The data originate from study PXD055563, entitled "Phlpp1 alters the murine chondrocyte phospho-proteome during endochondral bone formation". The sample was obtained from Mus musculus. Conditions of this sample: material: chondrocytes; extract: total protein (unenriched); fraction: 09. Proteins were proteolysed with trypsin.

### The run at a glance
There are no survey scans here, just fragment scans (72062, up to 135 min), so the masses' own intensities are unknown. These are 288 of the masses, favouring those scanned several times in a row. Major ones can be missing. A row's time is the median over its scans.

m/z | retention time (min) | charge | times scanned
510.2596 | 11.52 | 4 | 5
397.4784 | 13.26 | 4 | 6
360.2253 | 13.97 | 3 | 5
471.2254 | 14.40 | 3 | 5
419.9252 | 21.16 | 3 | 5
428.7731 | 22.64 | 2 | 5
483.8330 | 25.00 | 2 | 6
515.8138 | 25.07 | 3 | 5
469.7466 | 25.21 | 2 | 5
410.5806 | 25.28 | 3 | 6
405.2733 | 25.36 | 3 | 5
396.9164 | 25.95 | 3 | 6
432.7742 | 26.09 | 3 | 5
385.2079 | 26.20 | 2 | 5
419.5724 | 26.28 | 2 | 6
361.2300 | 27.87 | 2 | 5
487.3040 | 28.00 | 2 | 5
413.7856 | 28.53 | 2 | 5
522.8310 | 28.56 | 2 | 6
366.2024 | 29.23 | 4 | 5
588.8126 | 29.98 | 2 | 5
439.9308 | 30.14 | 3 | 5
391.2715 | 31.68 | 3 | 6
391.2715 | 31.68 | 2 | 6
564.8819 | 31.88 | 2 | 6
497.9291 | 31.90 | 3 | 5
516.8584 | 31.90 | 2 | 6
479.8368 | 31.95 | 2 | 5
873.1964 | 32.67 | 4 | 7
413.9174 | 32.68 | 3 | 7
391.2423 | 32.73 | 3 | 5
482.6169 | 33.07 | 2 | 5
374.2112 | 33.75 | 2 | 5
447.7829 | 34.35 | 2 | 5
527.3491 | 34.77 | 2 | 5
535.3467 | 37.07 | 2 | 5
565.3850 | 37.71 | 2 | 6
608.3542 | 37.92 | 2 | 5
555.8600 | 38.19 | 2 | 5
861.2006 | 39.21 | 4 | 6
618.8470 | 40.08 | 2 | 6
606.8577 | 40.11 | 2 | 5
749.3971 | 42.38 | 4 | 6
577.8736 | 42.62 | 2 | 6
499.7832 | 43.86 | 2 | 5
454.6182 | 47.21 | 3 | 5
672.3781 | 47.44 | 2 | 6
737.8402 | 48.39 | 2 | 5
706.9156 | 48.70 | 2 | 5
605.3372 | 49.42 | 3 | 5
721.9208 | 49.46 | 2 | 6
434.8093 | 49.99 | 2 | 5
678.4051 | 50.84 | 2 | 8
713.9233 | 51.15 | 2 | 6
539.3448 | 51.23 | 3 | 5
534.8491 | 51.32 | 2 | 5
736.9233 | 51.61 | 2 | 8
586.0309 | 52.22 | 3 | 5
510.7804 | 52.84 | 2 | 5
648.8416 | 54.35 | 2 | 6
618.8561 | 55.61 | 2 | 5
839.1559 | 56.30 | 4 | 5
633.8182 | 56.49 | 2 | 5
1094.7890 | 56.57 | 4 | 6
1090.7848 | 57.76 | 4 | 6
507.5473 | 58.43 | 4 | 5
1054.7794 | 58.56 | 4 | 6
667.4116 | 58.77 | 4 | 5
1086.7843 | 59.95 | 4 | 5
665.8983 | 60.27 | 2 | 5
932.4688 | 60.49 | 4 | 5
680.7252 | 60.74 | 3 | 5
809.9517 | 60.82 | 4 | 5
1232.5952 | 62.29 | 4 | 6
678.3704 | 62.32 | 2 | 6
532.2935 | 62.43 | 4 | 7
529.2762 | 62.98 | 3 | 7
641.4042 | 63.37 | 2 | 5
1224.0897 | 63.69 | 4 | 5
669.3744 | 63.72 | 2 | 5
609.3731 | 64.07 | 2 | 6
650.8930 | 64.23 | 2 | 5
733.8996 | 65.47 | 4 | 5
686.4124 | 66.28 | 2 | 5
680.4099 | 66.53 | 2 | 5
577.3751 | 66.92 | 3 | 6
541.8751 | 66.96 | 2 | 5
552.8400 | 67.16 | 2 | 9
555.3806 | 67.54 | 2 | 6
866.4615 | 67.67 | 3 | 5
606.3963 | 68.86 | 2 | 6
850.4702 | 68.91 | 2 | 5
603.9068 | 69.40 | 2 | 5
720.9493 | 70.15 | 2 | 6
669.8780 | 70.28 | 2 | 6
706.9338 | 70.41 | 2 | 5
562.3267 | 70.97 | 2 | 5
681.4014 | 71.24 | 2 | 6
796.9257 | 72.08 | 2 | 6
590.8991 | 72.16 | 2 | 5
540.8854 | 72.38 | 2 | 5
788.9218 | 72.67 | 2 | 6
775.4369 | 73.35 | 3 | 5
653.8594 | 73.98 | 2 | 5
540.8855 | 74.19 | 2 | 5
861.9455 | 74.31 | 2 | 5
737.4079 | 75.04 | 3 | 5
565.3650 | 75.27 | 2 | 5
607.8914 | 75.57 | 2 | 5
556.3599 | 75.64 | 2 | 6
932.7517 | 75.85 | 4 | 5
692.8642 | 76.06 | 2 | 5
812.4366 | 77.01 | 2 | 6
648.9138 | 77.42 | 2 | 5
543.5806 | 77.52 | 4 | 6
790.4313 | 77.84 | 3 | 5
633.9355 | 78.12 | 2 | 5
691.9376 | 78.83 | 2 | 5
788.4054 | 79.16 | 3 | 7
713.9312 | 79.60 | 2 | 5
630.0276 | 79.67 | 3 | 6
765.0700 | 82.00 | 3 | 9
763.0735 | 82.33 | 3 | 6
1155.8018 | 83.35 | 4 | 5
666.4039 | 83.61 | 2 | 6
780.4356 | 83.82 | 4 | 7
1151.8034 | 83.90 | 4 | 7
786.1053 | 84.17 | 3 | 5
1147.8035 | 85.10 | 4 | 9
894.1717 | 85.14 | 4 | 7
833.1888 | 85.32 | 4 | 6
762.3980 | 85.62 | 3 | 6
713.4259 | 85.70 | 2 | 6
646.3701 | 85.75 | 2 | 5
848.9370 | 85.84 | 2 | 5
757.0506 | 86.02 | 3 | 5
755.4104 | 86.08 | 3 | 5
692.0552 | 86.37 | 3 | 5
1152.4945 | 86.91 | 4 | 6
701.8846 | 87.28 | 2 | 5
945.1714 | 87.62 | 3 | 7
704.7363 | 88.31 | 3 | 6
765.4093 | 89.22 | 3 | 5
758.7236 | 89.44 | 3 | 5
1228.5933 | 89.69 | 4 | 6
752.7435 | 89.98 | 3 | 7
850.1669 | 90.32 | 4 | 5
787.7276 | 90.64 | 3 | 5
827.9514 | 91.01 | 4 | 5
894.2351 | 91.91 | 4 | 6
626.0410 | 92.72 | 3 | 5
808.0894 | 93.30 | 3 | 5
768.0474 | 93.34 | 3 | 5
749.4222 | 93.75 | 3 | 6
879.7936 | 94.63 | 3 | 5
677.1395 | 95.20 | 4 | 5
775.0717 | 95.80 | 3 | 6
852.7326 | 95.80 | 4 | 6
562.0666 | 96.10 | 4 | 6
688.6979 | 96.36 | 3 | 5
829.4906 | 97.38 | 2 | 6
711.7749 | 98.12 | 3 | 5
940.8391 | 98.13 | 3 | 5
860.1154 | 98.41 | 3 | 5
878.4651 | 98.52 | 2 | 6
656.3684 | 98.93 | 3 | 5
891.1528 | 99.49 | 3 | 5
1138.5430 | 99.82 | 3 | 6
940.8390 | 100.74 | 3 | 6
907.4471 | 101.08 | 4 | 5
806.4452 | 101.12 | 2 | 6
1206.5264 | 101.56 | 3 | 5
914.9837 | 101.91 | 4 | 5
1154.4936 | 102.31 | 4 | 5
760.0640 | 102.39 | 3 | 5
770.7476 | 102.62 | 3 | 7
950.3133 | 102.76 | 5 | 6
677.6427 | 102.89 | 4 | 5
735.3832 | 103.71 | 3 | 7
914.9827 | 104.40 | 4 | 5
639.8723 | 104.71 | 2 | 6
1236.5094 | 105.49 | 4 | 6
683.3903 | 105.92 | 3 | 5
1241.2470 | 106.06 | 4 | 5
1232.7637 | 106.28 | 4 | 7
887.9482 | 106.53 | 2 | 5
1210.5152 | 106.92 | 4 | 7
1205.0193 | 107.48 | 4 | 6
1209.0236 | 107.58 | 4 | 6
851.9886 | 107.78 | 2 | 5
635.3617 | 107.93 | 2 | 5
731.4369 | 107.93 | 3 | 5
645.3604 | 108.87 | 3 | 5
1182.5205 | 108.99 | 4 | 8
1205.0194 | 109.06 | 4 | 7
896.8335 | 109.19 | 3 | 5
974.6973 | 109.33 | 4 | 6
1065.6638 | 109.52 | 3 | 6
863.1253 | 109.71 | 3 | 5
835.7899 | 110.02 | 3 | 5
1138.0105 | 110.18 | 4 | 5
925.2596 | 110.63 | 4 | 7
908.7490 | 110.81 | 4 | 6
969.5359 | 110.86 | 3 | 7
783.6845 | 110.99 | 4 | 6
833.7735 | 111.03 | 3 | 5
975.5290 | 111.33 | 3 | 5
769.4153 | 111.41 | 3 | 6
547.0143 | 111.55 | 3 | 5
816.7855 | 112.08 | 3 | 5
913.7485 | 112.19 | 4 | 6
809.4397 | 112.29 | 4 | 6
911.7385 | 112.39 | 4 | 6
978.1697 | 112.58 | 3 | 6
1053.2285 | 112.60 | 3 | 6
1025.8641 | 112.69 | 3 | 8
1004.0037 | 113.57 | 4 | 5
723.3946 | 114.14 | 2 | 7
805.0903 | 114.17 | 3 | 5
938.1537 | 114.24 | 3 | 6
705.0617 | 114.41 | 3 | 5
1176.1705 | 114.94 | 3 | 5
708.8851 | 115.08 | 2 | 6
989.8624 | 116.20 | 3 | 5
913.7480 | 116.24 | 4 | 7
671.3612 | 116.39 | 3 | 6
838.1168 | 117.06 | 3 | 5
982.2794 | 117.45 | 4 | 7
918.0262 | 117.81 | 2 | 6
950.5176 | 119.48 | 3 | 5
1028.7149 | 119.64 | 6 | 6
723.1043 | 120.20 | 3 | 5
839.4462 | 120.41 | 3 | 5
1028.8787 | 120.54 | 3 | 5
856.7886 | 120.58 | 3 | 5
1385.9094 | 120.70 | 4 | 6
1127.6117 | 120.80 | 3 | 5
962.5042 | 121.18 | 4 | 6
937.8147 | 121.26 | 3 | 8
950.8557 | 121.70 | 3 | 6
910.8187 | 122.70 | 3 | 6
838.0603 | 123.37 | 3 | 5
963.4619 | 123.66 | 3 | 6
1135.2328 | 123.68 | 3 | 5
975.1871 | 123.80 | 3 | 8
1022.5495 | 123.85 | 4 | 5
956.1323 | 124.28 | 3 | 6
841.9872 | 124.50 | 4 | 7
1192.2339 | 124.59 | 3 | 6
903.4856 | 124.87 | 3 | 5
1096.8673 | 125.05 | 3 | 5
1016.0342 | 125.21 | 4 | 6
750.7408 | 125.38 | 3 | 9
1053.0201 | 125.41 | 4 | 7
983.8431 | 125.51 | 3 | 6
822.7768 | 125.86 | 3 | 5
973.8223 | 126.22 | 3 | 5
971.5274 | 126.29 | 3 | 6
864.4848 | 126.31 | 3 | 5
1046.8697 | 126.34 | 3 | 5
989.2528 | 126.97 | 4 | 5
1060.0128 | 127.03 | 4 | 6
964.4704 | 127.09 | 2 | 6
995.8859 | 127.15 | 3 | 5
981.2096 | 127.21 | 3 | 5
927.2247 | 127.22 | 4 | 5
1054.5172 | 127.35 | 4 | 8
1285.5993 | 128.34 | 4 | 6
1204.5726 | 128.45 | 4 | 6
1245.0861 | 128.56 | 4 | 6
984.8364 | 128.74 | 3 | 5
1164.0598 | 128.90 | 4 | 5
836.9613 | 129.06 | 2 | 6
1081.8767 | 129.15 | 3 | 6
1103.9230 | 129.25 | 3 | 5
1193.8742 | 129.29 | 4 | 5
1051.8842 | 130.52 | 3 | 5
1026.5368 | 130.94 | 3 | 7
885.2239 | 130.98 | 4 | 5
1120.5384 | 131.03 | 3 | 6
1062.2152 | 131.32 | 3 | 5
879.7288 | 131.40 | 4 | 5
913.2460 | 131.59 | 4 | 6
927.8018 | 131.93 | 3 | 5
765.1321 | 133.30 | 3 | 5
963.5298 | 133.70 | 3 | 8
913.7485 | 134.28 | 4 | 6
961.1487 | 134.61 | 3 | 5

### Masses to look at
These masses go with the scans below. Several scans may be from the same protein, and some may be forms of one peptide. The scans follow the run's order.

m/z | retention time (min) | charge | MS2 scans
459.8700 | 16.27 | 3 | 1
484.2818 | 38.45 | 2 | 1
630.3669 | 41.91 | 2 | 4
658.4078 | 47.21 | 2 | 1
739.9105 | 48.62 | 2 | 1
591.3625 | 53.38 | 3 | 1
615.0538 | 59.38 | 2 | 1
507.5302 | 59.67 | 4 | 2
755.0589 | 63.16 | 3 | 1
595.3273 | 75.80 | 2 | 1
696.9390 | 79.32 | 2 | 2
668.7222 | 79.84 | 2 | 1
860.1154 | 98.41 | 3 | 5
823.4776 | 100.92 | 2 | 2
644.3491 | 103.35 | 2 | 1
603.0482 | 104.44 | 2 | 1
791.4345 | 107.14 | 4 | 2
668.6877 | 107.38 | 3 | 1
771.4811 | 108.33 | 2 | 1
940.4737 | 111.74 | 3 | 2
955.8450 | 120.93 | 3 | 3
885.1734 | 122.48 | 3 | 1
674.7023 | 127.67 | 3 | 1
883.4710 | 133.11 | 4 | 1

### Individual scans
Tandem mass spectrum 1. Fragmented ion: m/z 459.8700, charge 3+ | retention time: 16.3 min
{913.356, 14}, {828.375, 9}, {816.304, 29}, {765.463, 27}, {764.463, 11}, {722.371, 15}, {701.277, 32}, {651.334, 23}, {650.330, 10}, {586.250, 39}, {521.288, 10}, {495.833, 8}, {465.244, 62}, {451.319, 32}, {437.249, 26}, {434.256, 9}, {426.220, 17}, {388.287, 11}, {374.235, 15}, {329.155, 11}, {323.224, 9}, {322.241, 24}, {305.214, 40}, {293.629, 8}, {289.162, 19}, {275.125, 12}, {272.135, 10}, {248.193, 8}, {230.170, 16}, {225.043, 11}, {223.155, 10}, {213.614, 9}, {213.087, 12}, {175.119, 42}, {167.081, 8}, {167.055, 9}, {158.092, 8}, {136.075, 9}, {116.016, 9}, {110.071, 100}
Annotated peaks: y1 +R 175.119 | y2 +N 289.162 | y3 +H 426.220 | y3++ 213.614 | y4 +C(cam) 586.250 | y4++ 293.629 | y5 +D 701.277 | y6 +N(deam) 816.304 | y7 +P 913.356 | b1 +(tmtpro)-C(cam) 465.244 | y1-NH3 158.092 | y2-NH3 272.135 | a1 437.249 | int. PN(deam) 213.087 | immonium H 110.071 | tag ion 305.214
Sequence: (tmtpro)-C(cam)PN(deam)DC(cam)HNR (prob. 99%)

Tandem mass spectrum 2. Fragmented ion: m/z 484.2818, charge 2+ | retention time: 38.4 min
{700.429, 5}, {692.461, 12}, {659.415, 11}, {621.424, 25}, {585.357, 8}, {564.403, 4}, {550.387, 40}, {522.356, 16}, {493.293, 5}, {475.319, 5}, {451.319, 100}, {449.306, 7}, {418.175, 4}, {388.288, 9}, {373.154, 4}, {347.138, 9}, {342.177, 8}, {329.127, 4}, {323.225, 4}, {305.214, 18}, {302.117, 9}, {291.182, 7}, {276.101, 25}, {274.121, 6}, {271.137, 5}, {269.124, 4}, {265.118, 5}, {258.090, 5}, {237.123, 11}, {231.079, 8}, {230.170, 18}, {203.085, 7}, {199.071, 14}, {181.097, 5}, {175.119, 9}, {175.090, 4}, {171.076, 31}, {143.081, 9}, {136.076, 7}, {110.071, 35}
Annotated peaks: y1 +K(tmtpro) 451.319 | y2 +V 550.387 | y3 +A 621.424 | y4 +A 692.461 | b3 +SGM 276.101 | b4 +A 347.138 | b5 +A 418.175 | b3-H2O 258.090 | b4-H2O 329.127 | int. AA 143.081 | int. MA-CO 175.090 | int. MA 203.085 | int. MAA 274.121 | tag ion 305.214
Sequence: SGMAAVK(tmtpro) (prob. 90%)

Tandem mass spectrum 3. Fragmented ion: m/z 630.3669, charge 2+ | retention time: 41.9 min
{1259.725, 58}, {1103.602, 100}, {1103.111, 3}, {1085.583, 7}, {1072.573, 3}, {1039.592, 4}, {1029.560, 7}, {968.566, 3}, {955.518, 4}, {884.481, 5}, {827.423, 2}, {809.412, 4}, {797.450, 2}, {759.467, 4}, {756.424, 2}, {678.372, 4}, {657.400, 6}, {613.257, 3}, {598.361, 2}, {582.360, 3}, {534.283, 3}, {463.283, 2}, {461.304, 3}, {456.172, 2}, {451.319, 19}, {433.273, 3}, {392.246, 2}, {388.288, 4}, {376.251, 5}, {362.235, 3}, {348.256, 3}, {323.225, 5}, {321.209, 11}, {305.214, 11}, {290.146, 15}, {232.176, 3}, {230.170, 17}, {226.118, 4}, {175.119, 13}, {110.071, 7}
Annotated peaks: y1 +K(tmtpro) 451.319 | y2 +M 582.360 | y4 +SS 756.424 | y6 +GA 884.481 | b1 +(tmtpro)-A 376.251 | b2 +G 433.273 | b5 +ASS 678.372 | b6 +M 809.412 | a1 348.256 | precursor 1259.725 | tag ion 305.214
Sequence: (tmtpro)-AGASSMK(tmtpro) (prob. 90%)

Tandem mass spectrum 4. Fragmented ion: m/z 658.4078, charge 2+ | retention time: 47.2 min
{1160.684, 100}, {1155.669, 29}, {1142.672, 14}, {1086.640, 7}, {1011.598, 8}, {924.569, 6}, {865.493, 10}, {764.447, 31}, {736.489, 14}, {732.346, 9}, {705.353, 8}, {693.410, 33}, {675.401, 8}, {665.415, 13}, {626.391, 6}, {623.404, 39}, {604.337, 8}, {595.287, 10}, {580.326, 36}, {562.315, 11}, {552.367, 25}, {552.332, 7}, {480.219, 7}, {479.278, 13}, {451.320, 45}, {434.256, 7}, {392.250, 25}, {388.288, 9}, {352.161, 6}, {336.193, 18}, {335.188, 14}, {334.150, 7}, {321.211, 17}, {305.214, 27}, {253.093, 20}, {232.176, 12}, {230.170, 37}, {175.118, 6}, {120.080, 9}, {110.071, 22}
Annotated peaks: y1 +K(tmtpro) 451.320 | y2 +T 552.367 | y3 +A 623.404 | y4 +I 736.489 | y6 +ST 924.569 | b1 +(tmtpro)-S 392.250 | b2 +S 479.278 | b3 +T 580.326 | b4 +I 693.410 | b5 +A 764.447 | b6 +T 865.493 | b3-H2O 562.315 | b4-H2O 675.401 | a3 552.332 | a4 665.415 | tag ion 305.214
Sequence: (tmtpro)-SSTIATK(tmtpro) (prob. 99%)

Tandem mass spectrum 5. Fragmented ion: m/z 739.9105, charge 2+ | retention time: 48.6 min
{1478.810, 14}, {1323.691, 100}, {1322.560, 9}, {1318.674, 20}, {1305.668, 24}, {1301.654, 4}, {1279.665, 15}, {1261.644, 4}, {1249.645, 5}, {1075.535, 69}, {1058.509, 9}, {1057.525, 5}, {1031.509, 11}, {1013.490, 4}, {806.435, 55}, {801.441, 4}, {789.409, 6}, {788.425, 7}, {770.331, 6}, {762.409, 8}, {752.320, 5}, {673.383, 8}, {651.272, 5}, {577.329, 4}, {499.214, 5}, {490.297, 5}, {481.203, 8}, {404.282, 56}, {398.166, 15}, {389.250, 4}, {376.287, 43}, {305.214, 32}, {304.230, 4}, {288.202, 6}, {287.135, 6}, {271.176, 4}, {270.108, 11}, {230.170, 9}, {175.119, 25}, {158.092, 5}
Annotated peaks: y1 +R 175.119 | y2 +I 288.202 | y3 +T 389.250 | y4 +T 490.297 | y5 +S 577.329 | y7 +QT 806.435 | y10 +PGD 1075.535 | b1 +(tmtpro)-V 404.282 | b4 +PGD 673.383 | b5 +Q 801.441 | y1-NH3 158.092 | y2-NH3 271.176 | y7-H2O 788.425 | y7-NH3 789.409 | y10-H2O 1057.525 | y10-NH3 1058.509 | a1 376.287 | precursor 1478.810 | int. PGD 270.108 | int. PGDQ 398.166 | int. PGDQT 499.214 | tag ion 305.214
Sequence: (tmtpro)-VPGDQTSTTIR (prob. 99%)

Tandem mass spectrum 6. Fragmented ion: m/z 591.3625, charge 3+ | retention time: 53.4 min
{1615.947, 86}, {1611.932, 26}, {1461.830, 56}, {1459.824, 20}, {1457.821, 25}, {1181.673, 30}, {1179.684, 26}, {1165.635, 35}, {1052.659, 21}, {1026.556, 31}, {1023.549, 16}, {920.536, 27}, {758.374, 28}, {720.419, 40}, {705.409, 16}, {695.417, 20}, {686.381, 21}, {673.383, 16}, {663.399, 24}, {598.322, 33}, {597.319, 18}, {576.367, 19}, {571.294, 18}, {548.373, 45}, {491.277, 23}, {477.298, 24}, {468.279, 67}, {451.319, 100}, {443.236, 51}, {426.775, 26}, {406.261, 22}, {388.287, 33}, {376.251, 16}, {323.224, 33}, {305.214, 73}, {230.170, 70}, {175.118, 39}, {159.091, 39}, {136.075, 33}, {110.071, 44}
Annotated peaks: y1 +K(tmtpro) 451.319 | y3 +PD 663.399 | y4 +G 720.419 | y6 +SL 920.536 | b2++ +(tmtpro)-K(tmtpro)D 426.775 | b4 +SL 1052.659 | tag ion 305.214
Sequence: (tmtpro)-K(tmtpro)DSLGPDK(tmtpro) (prob. 99%)

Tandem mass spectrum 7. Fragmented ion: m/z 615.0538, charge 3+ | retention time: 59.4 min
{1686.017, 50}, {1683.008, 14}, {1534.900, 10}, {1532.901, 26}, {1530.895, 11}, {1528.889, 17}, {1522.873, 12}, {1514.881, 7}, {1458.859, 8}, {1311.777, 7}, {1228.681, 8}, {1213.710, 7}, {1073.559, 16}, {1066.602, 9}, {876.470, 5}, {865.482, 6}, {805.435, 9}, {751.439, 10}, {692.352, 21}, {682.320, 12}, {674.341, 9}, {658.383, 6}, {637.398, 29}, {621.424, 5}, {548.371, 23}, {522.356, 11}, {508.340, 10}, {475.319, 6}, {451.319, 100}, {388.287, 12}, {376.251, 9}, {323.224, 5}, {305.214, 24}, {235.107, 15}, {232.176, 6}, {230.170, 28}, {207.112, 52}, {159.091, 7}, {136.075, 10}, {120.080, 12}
Annotated peaks: y1 +K(tmtpro) 451.319 | y2 +G 508.340 | y3 +L 621.424 | b1 +(tmtpro)-A 376.251 | b2 +V 475.319 | tag ion 305.214
Sequence: (tmtpro)-AVGK(tmtpro)EELGK(tmtpro) (prob. 99%)

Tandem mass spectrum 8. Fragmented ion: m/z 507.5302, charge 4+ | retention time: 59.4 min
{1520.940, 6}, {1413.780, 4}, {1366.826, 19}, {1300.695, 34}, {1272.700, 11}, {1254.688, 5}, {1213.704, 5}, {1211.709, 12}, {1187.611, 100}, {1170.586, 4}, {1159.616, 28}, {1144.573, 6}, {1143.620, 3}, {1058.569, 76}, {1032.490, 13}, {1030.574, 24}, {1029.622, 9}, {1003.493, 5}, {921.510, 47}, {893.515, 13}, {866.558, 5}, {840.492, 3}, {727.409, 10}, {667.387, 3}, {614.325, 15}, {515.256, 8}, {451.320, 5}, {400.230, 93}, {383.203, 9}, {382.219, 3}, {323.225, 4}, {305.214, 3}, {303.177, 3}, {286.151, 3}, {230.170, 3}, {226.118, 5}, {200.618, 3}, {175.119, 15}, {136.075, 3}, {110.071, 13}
Annotated peaks: y1 +R 175.119 | y2 +Q 303.177 | y3 +P 400.230 | y3++ 200.618 | y4 +D 515.256 | y5 +V 614.325 | y6 +I 727.409 | y7 +L 840.492 | b5 921.510 | b6 +H 1058.569 | b7 +E 1187.611 | b8 +L 1300.695 | b9 +I 1413.780 | y2-NH3 286.151 | y3-H2O 382.219 | y3-NH3 383.203 | b7-NH3 1170.586 | a5 893.515 | a6 1030.574 | a7 1159.616 | a8 1272.700 | int. PQ 226.118 | immonium H 110.071 | tag ion 305.214
Sequence: (tmtpro)-SRFPEHELIVDPQR (prob. 99%)

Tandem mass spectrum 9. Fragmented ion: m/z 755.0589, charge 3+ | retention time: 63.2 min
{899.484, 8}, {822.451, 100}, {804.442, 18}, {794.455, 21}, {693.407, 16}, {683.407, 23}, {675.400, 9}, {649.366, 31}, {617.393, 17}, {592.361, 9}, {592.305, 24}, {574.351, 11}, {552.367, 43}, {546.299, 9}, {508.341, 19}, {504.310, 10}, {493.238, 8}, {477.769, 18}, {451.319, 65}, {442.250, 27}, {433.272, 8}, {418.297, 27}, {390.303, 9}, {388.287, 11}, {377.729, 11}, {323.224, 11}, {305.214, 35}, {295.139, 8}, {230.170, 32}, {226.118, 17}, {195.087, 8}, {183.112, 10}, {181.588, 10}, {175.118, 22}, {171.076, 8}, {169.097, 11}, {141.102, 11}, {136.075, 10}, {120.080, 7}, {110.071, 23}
Annotated peaks: y1 +K(tmtpro) 451.319 | y2 +T 552.367 | y3 +M 683.407 | y5 +SE 899.484 | b1 +(tmtpro)-L 418.297 | b3 +SS 592.361 | b4 +T 693.407 | b5 +E 822.451 | b3-H2O 574.351 | b4-H2O 675.400 | b5-H2O 804.442 | a1 390.303 | a5 794.455 | int. PA-CO 141.102 | int. PA 169.097 | int. PAG 226.118 | tag ion 305.214
Sequence: (tmtpro)-LSSTEPAGSTESEMTK(tmtpro) (prob. 99%)

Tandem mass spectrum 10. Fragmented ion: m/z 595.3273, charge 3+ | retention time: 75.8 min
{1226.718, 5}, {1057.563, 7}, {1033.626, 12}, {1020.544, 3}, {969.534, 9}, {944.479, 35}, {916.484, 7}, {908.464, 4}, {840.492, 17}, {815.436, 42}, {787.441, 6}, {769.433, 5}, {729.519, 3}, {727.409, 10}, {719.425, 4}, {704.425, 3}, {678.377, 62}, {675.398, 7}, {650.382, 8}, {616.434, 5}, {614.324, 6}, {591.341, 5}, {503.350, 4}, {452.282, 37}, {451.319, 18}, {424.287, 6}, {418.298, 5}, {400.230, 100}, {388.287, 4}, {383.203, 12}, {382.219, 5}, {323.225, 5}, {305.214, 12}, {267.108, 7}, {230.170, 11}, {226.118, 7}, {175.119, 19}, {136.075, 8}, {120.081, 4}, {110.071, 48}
Against scan 8, the neutral mass is about 243.13 Da lighter. Shared peaks include that scan's y1, y3, y5, y6 and y7. Shifted by that mass: scan 8's b5 to 678.377 (b3 here), b6 to 815.436 (b4 here), b7 to 944.479 (b5 here), b8 to 1057.563 (b6 here).
Annotated peaks: y1 +R 175.119 | y3 +PQ 400.230 | y5 +VD 614.324 | y6 +I 727.409 | y7 +L 840.492 | y8 +E 969.534 | b1 +(tmtpro)-F 452.282 | b3 +PE 678.377 | b4 +H 815.436 | b5 +E 944.479 | b6 +L 1057.563 | y3-H2O 382.219 | y3-NH3 383.203 | a1 424.287 | a3 650.382 | a4 787.441 | a5 916.484 | int. PQ 226.118 | int. EH 267.108 | immonium H 110.071 | immonium F 120.081 | tag ion 305.214
Sequence: (tmtpro)-FPEHELIVDPQR (prob. 99%)

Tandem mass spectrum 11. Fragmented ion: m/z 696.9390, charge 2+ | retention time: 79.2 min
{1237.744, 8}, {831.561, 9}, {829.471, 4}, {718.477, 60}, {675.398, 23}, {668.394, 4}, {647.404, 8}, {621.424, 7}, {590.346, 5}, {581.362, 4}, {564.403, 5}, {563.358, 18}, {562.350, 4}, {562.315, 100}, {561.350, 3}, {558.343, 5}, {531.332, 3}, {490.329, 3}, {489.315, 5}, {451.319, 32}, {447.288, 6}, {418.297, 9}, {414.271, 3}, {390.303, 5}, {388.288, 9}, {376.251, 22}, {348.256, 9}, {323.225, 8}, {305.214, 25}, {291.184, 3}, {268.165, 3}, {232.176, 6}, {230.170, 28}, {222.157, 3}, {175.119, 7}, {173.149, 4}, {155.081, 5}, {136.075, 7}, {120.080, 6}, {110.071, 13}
Annotated peaks: y1 +K(tmtpro) 451.319 | y2 +L 564.403 | y3 +G 621.424 | y4 +P 718.477 | y5 +I 831.561 | b1 +(tmtpro)-A 376.251 | b2 +A 447.288 | b3 +D 562.315 | b4 +I 675.398 | b6 +PG 829.471 | a1 348.256 | a4 647.404 | int. PG 155.081 | int. IPG 268.165 | tag ion 305.214
Sequence: (tmtpro)-AADIPGLK(tmtpro) (prob. 99%)

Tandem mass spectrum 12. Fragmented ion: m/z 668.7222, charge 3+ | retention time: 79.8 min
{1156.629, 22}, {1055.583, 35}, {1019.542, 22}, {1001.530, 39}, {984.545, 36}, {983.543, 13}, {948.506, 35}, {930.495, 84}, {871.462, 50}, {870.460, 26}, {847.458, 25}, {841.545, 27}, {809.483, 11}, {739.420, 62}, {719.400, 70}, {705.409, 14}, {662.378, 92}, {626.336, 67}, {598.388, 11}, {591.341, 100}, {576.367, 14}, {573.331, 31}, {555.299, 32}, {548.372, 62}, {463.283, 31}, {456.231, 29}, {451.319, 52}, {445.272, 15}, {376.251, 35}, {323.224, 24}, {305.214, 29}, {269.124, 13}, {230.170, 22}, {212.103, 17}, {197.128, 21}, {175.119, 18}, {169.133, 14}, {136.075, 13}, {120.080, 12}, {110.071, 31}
Annotated peaks: y1 +K(tmtpro) 451.319 | y2 +P 548.372 | y5 +PPV 841.545 | b1 +(tmtpro)-A 376.251 | b2 +S 463.283 | b3 +I 576.367 | b4 +E 705.409 | b2-H2O 445.272 | tag ion 305.214
Sequence: (tmtpro)-ASIEETEVPPVPK(tmtpro) (prob. 99%)
Likely also present: (tmtpro)-ASQAGQTALMLAVSHGR/3 at m/z 668.03, with y1 175.119 | y4 456.231 | y5 555.299 | b3 591.341 | y6 626.336 | b4 662.378 | b5 719.400 | y7 739.420 | b6 847.458 | y8 870.460 | b7 948.506 | y9 983.543 | b8 1019.542

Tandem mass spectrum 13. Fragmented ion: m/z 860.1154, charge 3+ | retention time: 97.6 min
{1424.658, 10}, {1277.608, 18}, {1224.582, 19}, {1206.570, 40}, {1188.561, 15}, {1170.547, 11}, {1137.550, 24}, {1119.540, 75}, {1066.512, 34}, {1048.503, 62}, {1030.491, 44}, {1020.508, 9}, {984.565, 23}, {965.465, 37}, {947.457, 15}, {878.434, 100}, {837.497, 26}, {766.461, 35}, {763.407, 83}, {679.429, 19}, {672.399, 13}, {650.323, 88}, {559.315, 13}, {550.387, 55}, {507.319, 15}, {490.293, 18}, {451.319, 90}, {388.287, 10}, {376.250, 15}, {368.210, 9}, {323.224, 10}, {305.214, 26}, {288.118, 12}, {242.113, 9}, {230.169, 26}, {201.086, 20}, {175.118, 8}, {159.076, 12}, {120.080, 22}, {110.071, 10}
Annotated peaks: y1 +K(tmtpro) 451.319 | y2 +V 550.387 | y3 +E 679.429 | y4 +S 766.461 | y5 +A 837.497 | y6 +F 984.565 | b1 +(tmtpro)-A 376.250 | b2 +N 490.293 | b3 +C(cam) 650.323 | b4 +I 763.407 | b5 +D 878.434 | b6 +S 965.465 | b7 +T 1066.512 | b8 +A 1137.550 | b9 +S 1224.582 | b11 +AE 1424.658 | b6-H2O 947.457 | b7-H2O 1048.503 | b8-H2O 1119.540 | b9-H2O 1206.570 | b10-H2O 1277.608 | int. AS 159.076 | int. AE 201.086 | int. SAE 288.118 | immonium F 120.080 | tag ion 305.214
Sequence: (tmtpro)-ANC(cam)IDSTASAEAVFASEVK(tmtpro) (prob. 99%)

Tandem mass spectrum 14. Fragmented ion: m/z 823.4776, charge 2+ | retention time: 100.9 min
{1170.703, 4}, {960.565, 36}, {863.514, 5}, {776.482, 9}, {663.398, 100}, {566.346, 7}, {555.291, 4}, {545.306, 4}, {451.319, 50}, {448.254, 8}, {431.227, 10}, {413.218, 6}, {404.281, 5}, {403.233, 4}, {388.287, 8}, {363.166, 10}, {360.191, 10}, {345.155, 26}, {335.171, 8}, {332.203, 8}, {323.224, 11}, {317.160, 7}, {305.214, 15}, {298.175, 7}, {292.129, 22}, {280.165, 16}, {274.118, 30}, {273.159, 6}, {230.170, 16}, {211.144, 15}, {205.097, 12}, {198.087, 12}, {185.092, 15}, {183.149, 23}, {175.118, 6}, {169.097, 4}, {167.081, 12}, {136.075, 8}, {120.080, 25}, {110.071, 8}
Annotated peaks: y1 +K(tmtpro) 451.319 | y2 +D 566.346 | y3 +P 663.398 | y4 +L 776.482 | y5 +S 863.514 | y6 +P 960.565 | y8 +PI 1170.703 | b2 +FG 205.097 | b3 +S 292.129 | b4 +A 363.166 | b3-H2O 274.118 | b4-H2O 345.155 | b6-H2O 555.291 | a4 335.171 | int. PS-H2O 167.081 | int. IP-CO 183.149 | int. PS 185.092 | int. IP 211.144 | int. IPS-H2O 280.165 | int. IPS 298.175 | immonium F 120.080 | tag ion 305.214
Sequence: FGSAIPIPSLPDK(tmtpro) (prob. 99%)

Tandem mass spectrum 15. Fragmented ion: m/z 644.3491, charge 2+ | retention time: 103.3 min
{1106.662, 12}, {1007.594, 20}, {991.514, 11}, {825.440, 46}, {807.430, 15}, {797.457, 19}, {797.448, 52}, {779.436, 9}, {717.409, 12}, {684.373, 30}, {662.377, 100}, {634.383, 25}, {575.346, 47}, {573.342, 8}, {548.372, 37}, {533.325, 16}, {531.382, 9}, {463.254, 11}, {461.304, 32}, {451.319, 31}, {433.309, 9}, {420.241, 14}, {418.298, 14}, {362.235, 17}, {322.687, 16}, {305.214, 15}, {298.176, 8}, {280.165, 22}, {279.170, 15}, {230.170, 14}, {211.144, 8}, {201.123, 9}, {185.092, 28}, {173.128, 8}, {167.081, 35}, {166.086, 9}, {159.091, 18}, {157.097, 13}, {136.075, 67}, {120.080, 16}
Annotated peaks: y1 +F 166.086 | y2 +L 279.170 | y4 +PS 463.254 | b1 +(tmtpro)-G 362.235 | b2 +V 461.304 | b3 +N 575.346 | b4 +S 662.377 | b5 +Y 825.440 | b5-H2O 807.430 | b7-H2O 991.514 | a2 433.309 | a4 634.383 | a5 797.448 | int. PS-CO 157.097 | int. PS-H2O 167.081 | int. SL-CO 173.128 | int. PS 185.092 | int. SL 201.123 | int. PSL-H2O 280.165 | int. PSL 298.176 | immonium F 120.080 | immonium Y 136.075 | tag ion 305.214
Sequence: (tmtpro)-GVNSYPSLF (prob. 99%)

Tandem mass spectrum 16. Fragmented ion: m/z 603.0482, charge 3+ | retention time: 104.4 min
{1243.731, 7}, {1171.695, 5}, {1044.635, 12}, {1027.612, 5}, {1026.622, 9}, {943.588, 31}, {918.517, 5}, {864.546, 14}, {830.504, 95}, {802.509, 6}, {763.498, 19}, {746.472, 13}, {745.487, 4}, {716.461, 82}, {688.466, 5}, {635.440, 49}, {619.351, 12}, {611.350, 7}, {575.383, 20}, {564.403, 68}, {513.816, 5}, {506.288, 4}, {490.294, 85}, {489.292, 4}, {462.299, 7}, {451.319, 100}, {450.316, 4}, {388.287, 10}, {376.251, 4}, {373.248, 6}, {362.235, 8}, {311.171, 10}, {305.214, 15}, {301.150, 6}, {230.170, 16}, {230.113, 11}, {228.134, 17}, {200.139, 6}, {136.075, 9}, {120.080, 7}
Annotated peaks: y1 +K(tmtpro) 451.319 | y2 +L 564.403 | y3 +A 635.440 | y4 +Q 763.498 | y5 +T 864.546 | b1 +(tmtpro)-G 362.235 | b2 +Q 490.294 | b4 +IL 716.461 | b5 +N 830.504 | b6 +L 943.588 | b7 +T 1044.635 | b9 +QA 1243.731 | y4-H2O 745.487 | y4-NH3 746.472 | b7-H2O 1026.622 | b7-NH3 1027.612 | a2 462.299 | a3 575.383 | a4 688.466 | a5 802.509 | int. LN-CO 200.139 | int. LN 228.134 | int. TQ 230.113 | int. TQA 301.150 | tag ion 305.214
Sequence: (tmtpro)-GQILNLTQALK(tmtpro) (prob. 99%)

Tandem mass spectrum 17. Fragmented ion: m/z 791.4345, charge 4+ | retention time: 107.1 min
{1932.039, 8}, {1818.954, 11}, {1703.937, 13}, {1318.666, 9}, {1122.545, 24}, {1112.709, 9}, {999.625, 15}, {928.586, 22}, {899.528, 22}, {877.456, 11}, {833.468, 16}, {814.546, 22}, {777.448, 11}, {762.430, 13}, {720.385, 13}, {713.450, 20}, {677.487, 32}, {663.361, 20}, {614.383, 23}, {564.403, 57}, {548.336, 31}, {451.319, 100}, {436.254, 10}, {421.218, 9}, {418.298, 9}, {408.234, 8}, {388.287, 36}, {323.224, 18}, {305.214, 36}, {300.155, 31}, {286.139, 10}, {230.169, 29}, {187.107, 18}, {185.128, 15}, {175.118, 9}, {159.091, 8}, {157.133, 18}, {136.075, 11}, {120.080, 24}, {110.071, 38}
Annotated peaks: y1 +K(tmtpro) 451.319 | y2 +I 564.403 | y3 +L 677.487 | y4 +H 814.546 | y5 +N 928.586 | y6 +A 999.625 | y7 +L 1112.709 | y12 1703.937 | y13 +D 1818.954 | y14 +L 1932.039 | b2 +LA 185.128 | b3 +D 300.155 | a2 157.133 | int. ADV 286.139 | int. DK(tmtpro) 548.336 | int. DK(tmtpro)D 663.361 | int. DK(tmtpro)DG 720.385 | int. DVDK(tmtpro) 762.430 | immonium H 110.071 | immonium F 120.080 | tag ion 305.214
Sequence: LADVDK(tmtpro)DGLLDDEEFALANHLIK(tmtpro) (prob. 99%)

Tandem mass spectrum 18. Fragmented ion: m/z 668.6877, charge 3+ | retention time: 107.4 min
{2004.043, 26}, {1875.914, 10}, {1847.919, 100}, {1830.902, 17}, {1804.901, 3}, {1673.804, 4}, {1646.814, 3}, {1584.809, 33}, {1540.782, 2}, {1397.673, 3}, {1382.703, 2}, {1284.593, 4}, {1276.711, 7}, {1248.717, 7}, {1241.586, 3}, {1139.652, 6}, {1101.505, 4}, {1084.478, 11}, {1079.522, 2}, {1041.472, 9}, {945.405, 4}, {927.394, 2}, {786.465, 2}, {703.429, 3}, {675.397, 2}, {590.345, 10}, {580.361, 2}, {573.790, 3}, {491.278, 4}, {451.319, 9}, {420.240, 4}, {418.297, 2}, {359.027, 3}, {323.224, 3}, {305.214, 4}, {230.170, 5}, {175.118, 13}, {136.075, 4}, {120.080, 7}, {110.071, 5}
Annotated peaks: y1 +R 175.118 | y9 1101.505 | y14 1584.809 | b1 +(tmtpro)-D 420.240 | b2 +A 491.278 | b3 +V 590.345 | b4 +I 703.429 | y9-NH3 1084.478 | y11-NH3 1284.593 | y12-NH3 1397.673 | b5-H2O 786.465 | precursor 2004.043 | immonium F 120.080 | tag ion 305.214
Sequence: (tmtpro)-DAVITVPAFFNQAER with a sodium ion in place of a proton (+21.982 Da) (unlocalised) (prob. 40%)

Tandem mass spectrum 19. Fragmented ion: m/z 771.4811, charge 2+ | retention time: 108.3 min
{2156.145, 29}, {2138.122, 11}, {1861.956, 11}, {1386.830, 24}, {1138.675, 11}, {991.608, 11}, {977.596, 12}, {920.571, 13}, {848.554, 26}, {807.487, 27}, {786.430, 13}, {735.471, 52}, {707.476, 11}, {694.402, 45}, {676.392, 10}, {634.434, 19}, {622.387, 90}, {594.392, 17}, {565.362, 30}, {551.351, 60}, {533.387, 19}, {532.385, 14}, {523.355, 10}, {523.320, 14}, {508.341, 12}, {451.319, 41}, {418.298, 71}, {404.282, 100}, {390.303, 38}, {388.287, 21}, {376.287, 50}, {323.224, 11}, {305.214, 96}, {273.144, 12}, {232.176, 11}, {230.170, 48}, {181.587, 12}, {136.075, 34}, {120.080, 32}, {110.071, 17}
Annotated peaks: y1 +K(tmtpro) 451.319 | y2 +N 565.362 | y3 +E 694.402 | y4 +L 807.487 | y5 +I 920.571 | y6 +A 991.608 | y7 +F 1138.675 | b1 +(tmtpro)-V 404.282 | b2 +F 551.351 | b3 +A 622.387 | b4 +I 735.471 | b5 +L 848.554 | b6 +E 977.596 | y3-H2O 676.392 | a1 376.287 | a2 523.355 | a3 594.392 | a4 707.476 | immonium F 120.080 | tag ion 305.214
Sequence: (tmtpro)-VFAILENK(tmtpro) (prob. 99%)

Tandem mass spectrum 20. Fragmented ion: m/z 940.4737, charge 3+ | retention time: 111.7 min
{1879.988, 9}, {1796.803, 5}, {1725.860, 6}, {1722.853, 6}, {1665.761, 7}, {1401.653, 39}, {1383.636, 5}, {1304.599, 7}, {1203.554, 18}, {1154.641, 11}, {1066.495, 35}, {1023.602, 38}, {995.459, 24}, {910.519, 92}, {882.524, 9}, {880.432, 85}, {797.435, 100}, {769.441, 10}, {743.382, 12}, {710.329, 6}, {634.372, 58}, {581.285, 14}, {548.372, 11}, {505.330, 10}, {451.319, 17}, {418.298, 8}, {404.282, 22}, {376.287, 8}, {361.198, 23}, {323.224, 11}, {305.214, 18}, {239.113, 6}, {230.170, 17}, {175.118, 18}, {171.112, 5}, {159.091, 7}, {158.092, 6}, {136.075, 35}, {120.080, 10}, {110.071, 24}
Annotated peaks: y1 +R 175.118 | y4 +MQF 581.285 | y5 +E 710.329 | y7 +GL 880.432 | y8 +D 995.459 | y9 +A 1066.495 | y10 +H 1203.554 | y11 +T 1304.599 | y12 +P 1401.653 | y14 +YT 1665.761 | y15 +M 1796.803 | b1 +(tmtpro)-V 404.282 | b2 +T 505.330 | b3 +E 634.372 | b4 +Y 797.435 | b5 +L 910.519 | b6 +I 1023.602 | b7 +M 1154.641 | y1-NH3 158.092 | y12-H2O 1383.636 | a1 376.287 | a4 769.441 | a5 882.524 | int. GL 171.112 | int. TH 239.113 | immonium H 110.071 | immonium F 120.080 | immonium Y 136.075 | tag ion 305.214
Sequence: (tmtpro)-VTEYLIMYTPTHADGLEMQFR (prob. 99%)

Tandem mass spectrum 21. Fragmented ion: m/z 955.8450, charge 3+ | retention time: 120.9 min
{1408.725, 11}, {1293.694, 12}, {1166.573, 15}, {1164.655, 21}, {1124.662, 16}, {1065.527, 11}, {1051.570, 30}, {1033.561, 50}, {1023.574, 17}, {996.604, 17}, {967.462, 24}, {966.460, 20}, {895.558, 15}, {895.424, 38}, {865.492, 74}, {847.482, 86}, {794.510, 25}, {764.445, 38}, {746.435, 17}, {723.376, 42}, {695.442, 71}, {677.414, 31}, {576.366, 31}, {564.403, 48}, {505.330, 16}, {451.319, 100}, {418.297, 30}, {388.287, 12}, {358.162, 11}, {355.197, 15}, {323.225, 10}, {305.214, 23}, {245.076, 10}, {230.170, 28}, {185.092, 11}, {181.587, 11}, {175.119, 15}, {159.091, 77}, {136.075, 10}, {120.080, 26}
Annotated peaks: y1 +K(tmtpro) 451.319 | y2 +L 564.403 | y3 +M 695.442 | y4 +V 794.510 | y5 +T 895.558 | y6 +T 996.604 | y8 +GA 1124.662 | b1 +(tmtpro)-L 418.297 | b2 +S 505.330 | b3 +A 576.366 | b4 +T 677.414 | b5 +S 764.445 | b6 +T 865.492 | b7 +W 1051.570 | b8 +L 1164.655 | b9 +E 1293.694 | b10 +D 1408.725 | b5-H2O 746.435 | b6-H2O 847.482 | b7-H2O 1033.561 | a7 1023.574 | int. ED 245.076 | int. LED 358.162 | immonium F 120.080 | immonium W 159.091 | tag ion 305.214
Sequence: (tmtpro)-LSATSTWLEDEGFGATTVMLK(tmtpro) (prob. 99%)

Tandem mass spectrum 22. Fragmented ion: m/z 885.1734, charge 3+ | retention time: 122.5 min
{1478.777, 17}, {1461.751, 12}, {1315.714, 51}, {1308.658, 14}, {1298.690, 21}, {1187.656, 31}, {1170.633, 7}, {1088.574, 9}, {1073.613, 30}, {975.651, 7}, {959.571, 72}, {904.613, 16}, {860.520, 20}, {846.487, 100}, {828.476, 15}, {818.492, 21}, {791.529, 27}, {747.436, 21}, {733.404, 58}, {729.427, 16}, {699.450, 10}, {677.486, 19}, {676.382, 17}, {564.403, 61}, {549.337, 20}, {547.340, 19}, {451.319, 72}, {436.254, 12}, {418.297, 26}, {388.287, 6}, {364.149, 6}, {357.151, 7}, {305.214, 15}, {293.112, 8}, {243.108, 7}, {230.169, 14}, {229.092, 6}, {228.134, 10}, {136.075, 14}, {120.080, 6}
Annotated peaks: y1 +K(tmtpro) 451.319 | y2 +L 564.403 | y3 +L 677.486 | y4 +N 791.529 | y5 +L 904.613 | y6 +A 975.651 | b1 +(tmtpro)-L 418.297 | b2 +E 547.340 | b3 +E 676.382 | b4 +G 733.404 | b5 +L 846.487 | b6 +L 959.571 | b7 +N 1073.613 | b8 +N 1187.656 | b9 +Q 1315.714 | b10 +Y 1478.777 | b5-H2O 828.476 | b8-NH3 1170.633 | b9-NH3 1298.690 | b10-NH3 1461.751 | a5 818.492 | int. LN 228.134 | int. NN 229.092 | int. NQ 243.108 | int. YE 293.112 | int. NNQ 357.151 | int. YEA 364.149 | immonium Y 136.075 | tag ion 305.214
Sequence: (tmtpro)-LEEGLLNNQYEAALNLLK(tmtpro) (prob. 99%)

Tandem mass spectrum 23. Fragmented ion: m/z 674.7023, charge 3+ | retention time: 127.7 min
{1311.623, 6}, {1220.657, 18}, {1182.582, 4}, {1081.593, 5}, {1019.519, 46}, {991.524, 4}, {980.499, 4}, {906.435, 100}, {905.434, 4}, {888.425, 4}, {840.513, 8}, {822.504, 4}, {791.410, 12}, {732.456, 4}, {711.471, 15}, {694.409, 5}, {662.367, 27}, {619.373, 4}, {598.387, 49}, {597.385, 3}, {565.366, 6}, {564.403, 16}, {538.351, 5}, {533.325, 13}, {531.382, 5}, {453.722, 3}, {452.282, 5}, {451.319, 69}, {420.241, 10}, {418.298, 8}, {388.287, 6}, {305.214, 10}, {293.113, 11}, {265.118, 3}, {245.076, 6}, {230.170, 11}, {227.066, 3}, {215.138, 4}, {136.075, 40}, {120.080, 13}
Annotated peaks: y1 +K(tmtpro) 451.319 | y2 +F 598.387 | y3 +L 711.471 | y4 +E 840.513 | b1 +(tmtpro)-D 420.241 | b2 +L 533.325 | b3 +E 662.367 | b4 +E 791.410 | b5 +D 906.435 | b6 +L 1019.519 | b7 +Y 1182.582 | b8 +E 1311.623 | y4-H2O 822.504 | b5-H2O 888.425 | a6 991.524 | int. ED-H2O 227.066 | int. ED 245.076 | int. YE-CO 265.118 | int. YE 293.113 | immonium F 120.080 | immonium Y 136.075 | tag ion 305.214
Sequence: (tmtpro)-DLEEDLYELFK(tmtpro) (prob. 99%)

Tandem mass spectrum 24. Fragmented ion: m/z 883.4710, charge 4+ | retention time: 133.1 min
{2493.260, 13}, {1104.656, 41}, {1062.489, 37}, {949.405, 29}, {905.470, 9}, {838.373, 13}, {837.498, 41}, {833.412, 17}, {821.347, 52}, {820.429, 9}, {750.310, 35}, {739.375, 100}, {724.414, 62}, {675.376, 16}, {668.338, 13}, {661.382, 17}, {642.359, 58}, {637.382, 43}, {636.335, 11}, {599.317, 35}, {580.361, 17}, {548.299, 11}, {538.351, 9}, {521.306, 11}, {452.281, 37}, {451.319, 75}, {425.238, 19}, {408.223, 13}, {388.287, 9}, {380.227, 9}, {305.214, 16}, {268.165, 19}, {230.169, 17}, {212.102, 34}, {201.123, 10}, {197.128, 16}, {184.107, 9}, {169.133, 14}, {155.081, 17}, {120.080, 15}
Annotated peaks: y1 +K(tmtpro) 451.319 | y2 +E 580.361 | y3 +G 637.382 | y4 +S 724.414 | y5 +L 837.498 | y8 +PGI 1104.656 | b1 +(tmtpro)-F 452.281 | b2 +M(ox) 599.317 | b3 +C(triox) 750.310 | b4 +A 821.347 | b5 +Q 949.405 | b6 +L 1062.489 | int. PG 155.081 | int. PV-CO 169.133 | int. PN-CO 184.107 | int. PV 197.128 | int. SI 201.123 | int. PN 212.102 | int. PGI 268.165 | int. PNPV 408.223 | int. PVLD 425.238 | int. PNPVL 521.306 | int. PNPVLD 636.335 | immonium F 120.080 | tag ion 305.214
Sequence: (tmtpro)-FM(ox)C(triox)AQLPNPVLDSISIIDTPGILSGEK(tmtpro) (prob. 40%)

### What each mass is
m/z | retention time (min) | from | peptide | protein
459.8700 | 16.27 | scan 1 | (tmtpro)-C(cam)PN(deam)DC(cam)HNR | Tnc
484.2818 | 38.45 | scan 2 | SGMAAVK(tmtpro) | Dnajc10
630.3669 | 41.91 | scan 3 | (tmtpro)-AGASSMK(tmtpro) | Snx9
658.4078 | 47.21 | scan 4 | (tmtpro)-SSTIATK(tmtpro) | Tnc
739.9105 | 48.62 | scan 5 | (tmtpro)-VPGDQTSTTIR | Tnc
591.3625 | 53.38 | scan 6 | (tmtpro)-K(tmtpro)DSLGPDK(tmtpro) | Anln
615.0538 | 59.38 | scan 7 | (tmtpro)-AVGK(tmtpro)EELGK(tmtpro) | Hyou1
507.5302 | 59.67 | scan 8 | (tmtpro)-SRFPEHELIVDPQR | Hyou1
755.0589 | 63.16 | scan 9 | (tmtpro)-LSSTEPAGSTESEMTK(tmtpro) | Anln
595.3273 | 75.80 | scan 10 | (tmtpro)-FPEHELIVDPQR | Hyou1
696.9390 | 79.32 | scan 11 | (tmtpro)-AADIPGLK(tmtpro) | Tnc
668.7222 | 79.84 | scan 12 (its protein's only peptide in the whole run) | (tmtpro)-ASIEETEVPPVPK(tmtpro) | Rrp8 (rests on one peptide)
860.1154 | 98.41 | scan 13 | (tmtpro)-ANC(cam)IDSTASAEAVFASEVK(tmtpro) | Fbl
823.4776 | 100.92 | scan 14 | FGSAIPIPSLPDK(tmtpro) | Snx9
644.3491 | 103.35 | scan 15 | (tmtpro)-GVNSYPSLF | Dnajc10
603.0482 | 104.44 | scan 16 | (tmtpro)-GQILNLTQALK(tmtpro) | Pi4k2a
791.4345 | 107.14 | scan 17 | LADVDK(tmtpro)DGLLDDEEFALANHLIK(tmtpro) | Ehd1
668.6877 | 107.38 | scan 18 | (tmtpro)-DAVITVPAFFNQAER plus a sodium ion in place of a proton (+21.982 Da), site not determined (only a guess) | Hyou1, if the peptide is right
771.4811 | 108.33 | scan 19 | (tmtpro)-VFAILENK(tmtpro) | Tnc
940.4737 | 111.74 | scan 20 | (tmtpro)-VTEYLIMYTPTHADGLEMQFR | Tnc
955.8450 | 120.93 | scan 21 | (tmtpro)-LSATSTWLEDEGFGATTVMLK(tmtpro) | Hyou1
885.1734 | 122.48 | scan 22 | (tmtpro)-LEEGLLNNQYEAALNLLK(tmtpro) | Wdr36
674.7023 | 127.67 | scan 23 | (tmtpro)-DLEEDLYELFK(tmtpro) | Pi4k2a
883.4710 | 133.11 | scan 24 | (tmtpro)-FM(ox)C(triox)AQLPNPVLDSISIIDTPGILSGEK(tmtpro) (only a guess) | Ehd1, if the peptide is right

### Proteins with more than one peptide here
- Scans 1, 4, 5, 11, 19 and 20: 6 peptides of Tenascin (Tnc, Q80YX1). These scans cover residues 439-446, 649-680, 692-699, 1128-1135 and 1785-1791 of its 2110 residues.
- Scans 2 and 15: 2 peptides of DnaJ homolog subfamily C member 10 (Dnajc10, Q9DC23). These scans cover residues 197-205 and 209-215 of its 793 residues.
- Scans 3 and 14: 2 peptides of Sorting nexin-9 (Snx9, Q91VH2). These scans cover residues 196-202 and 301-313 of its 595 residues.
- Scans 6 and 9: 2 peptides of Anillin (Anln, Q8K298). These scans cover residues 496-511 and 885-892 of its 1121 residues.
- Scans 7, 8, 10 and 21: 4 peptides of Hypoxia up-regulated protein 1 (Hyou1, Q9JKR6). These scans cover residues 118-131, 399-407 and 775-795 of its 999 residues. Scan 18 may belong here too.
- Scans 16 and 23: 2 peptides of Phosphatidylinositol 4-kinase type 2-alpha (Pi4k2a, Q2TBE6). These scans cover residues 396-406 and 425-435 of its 479 residues.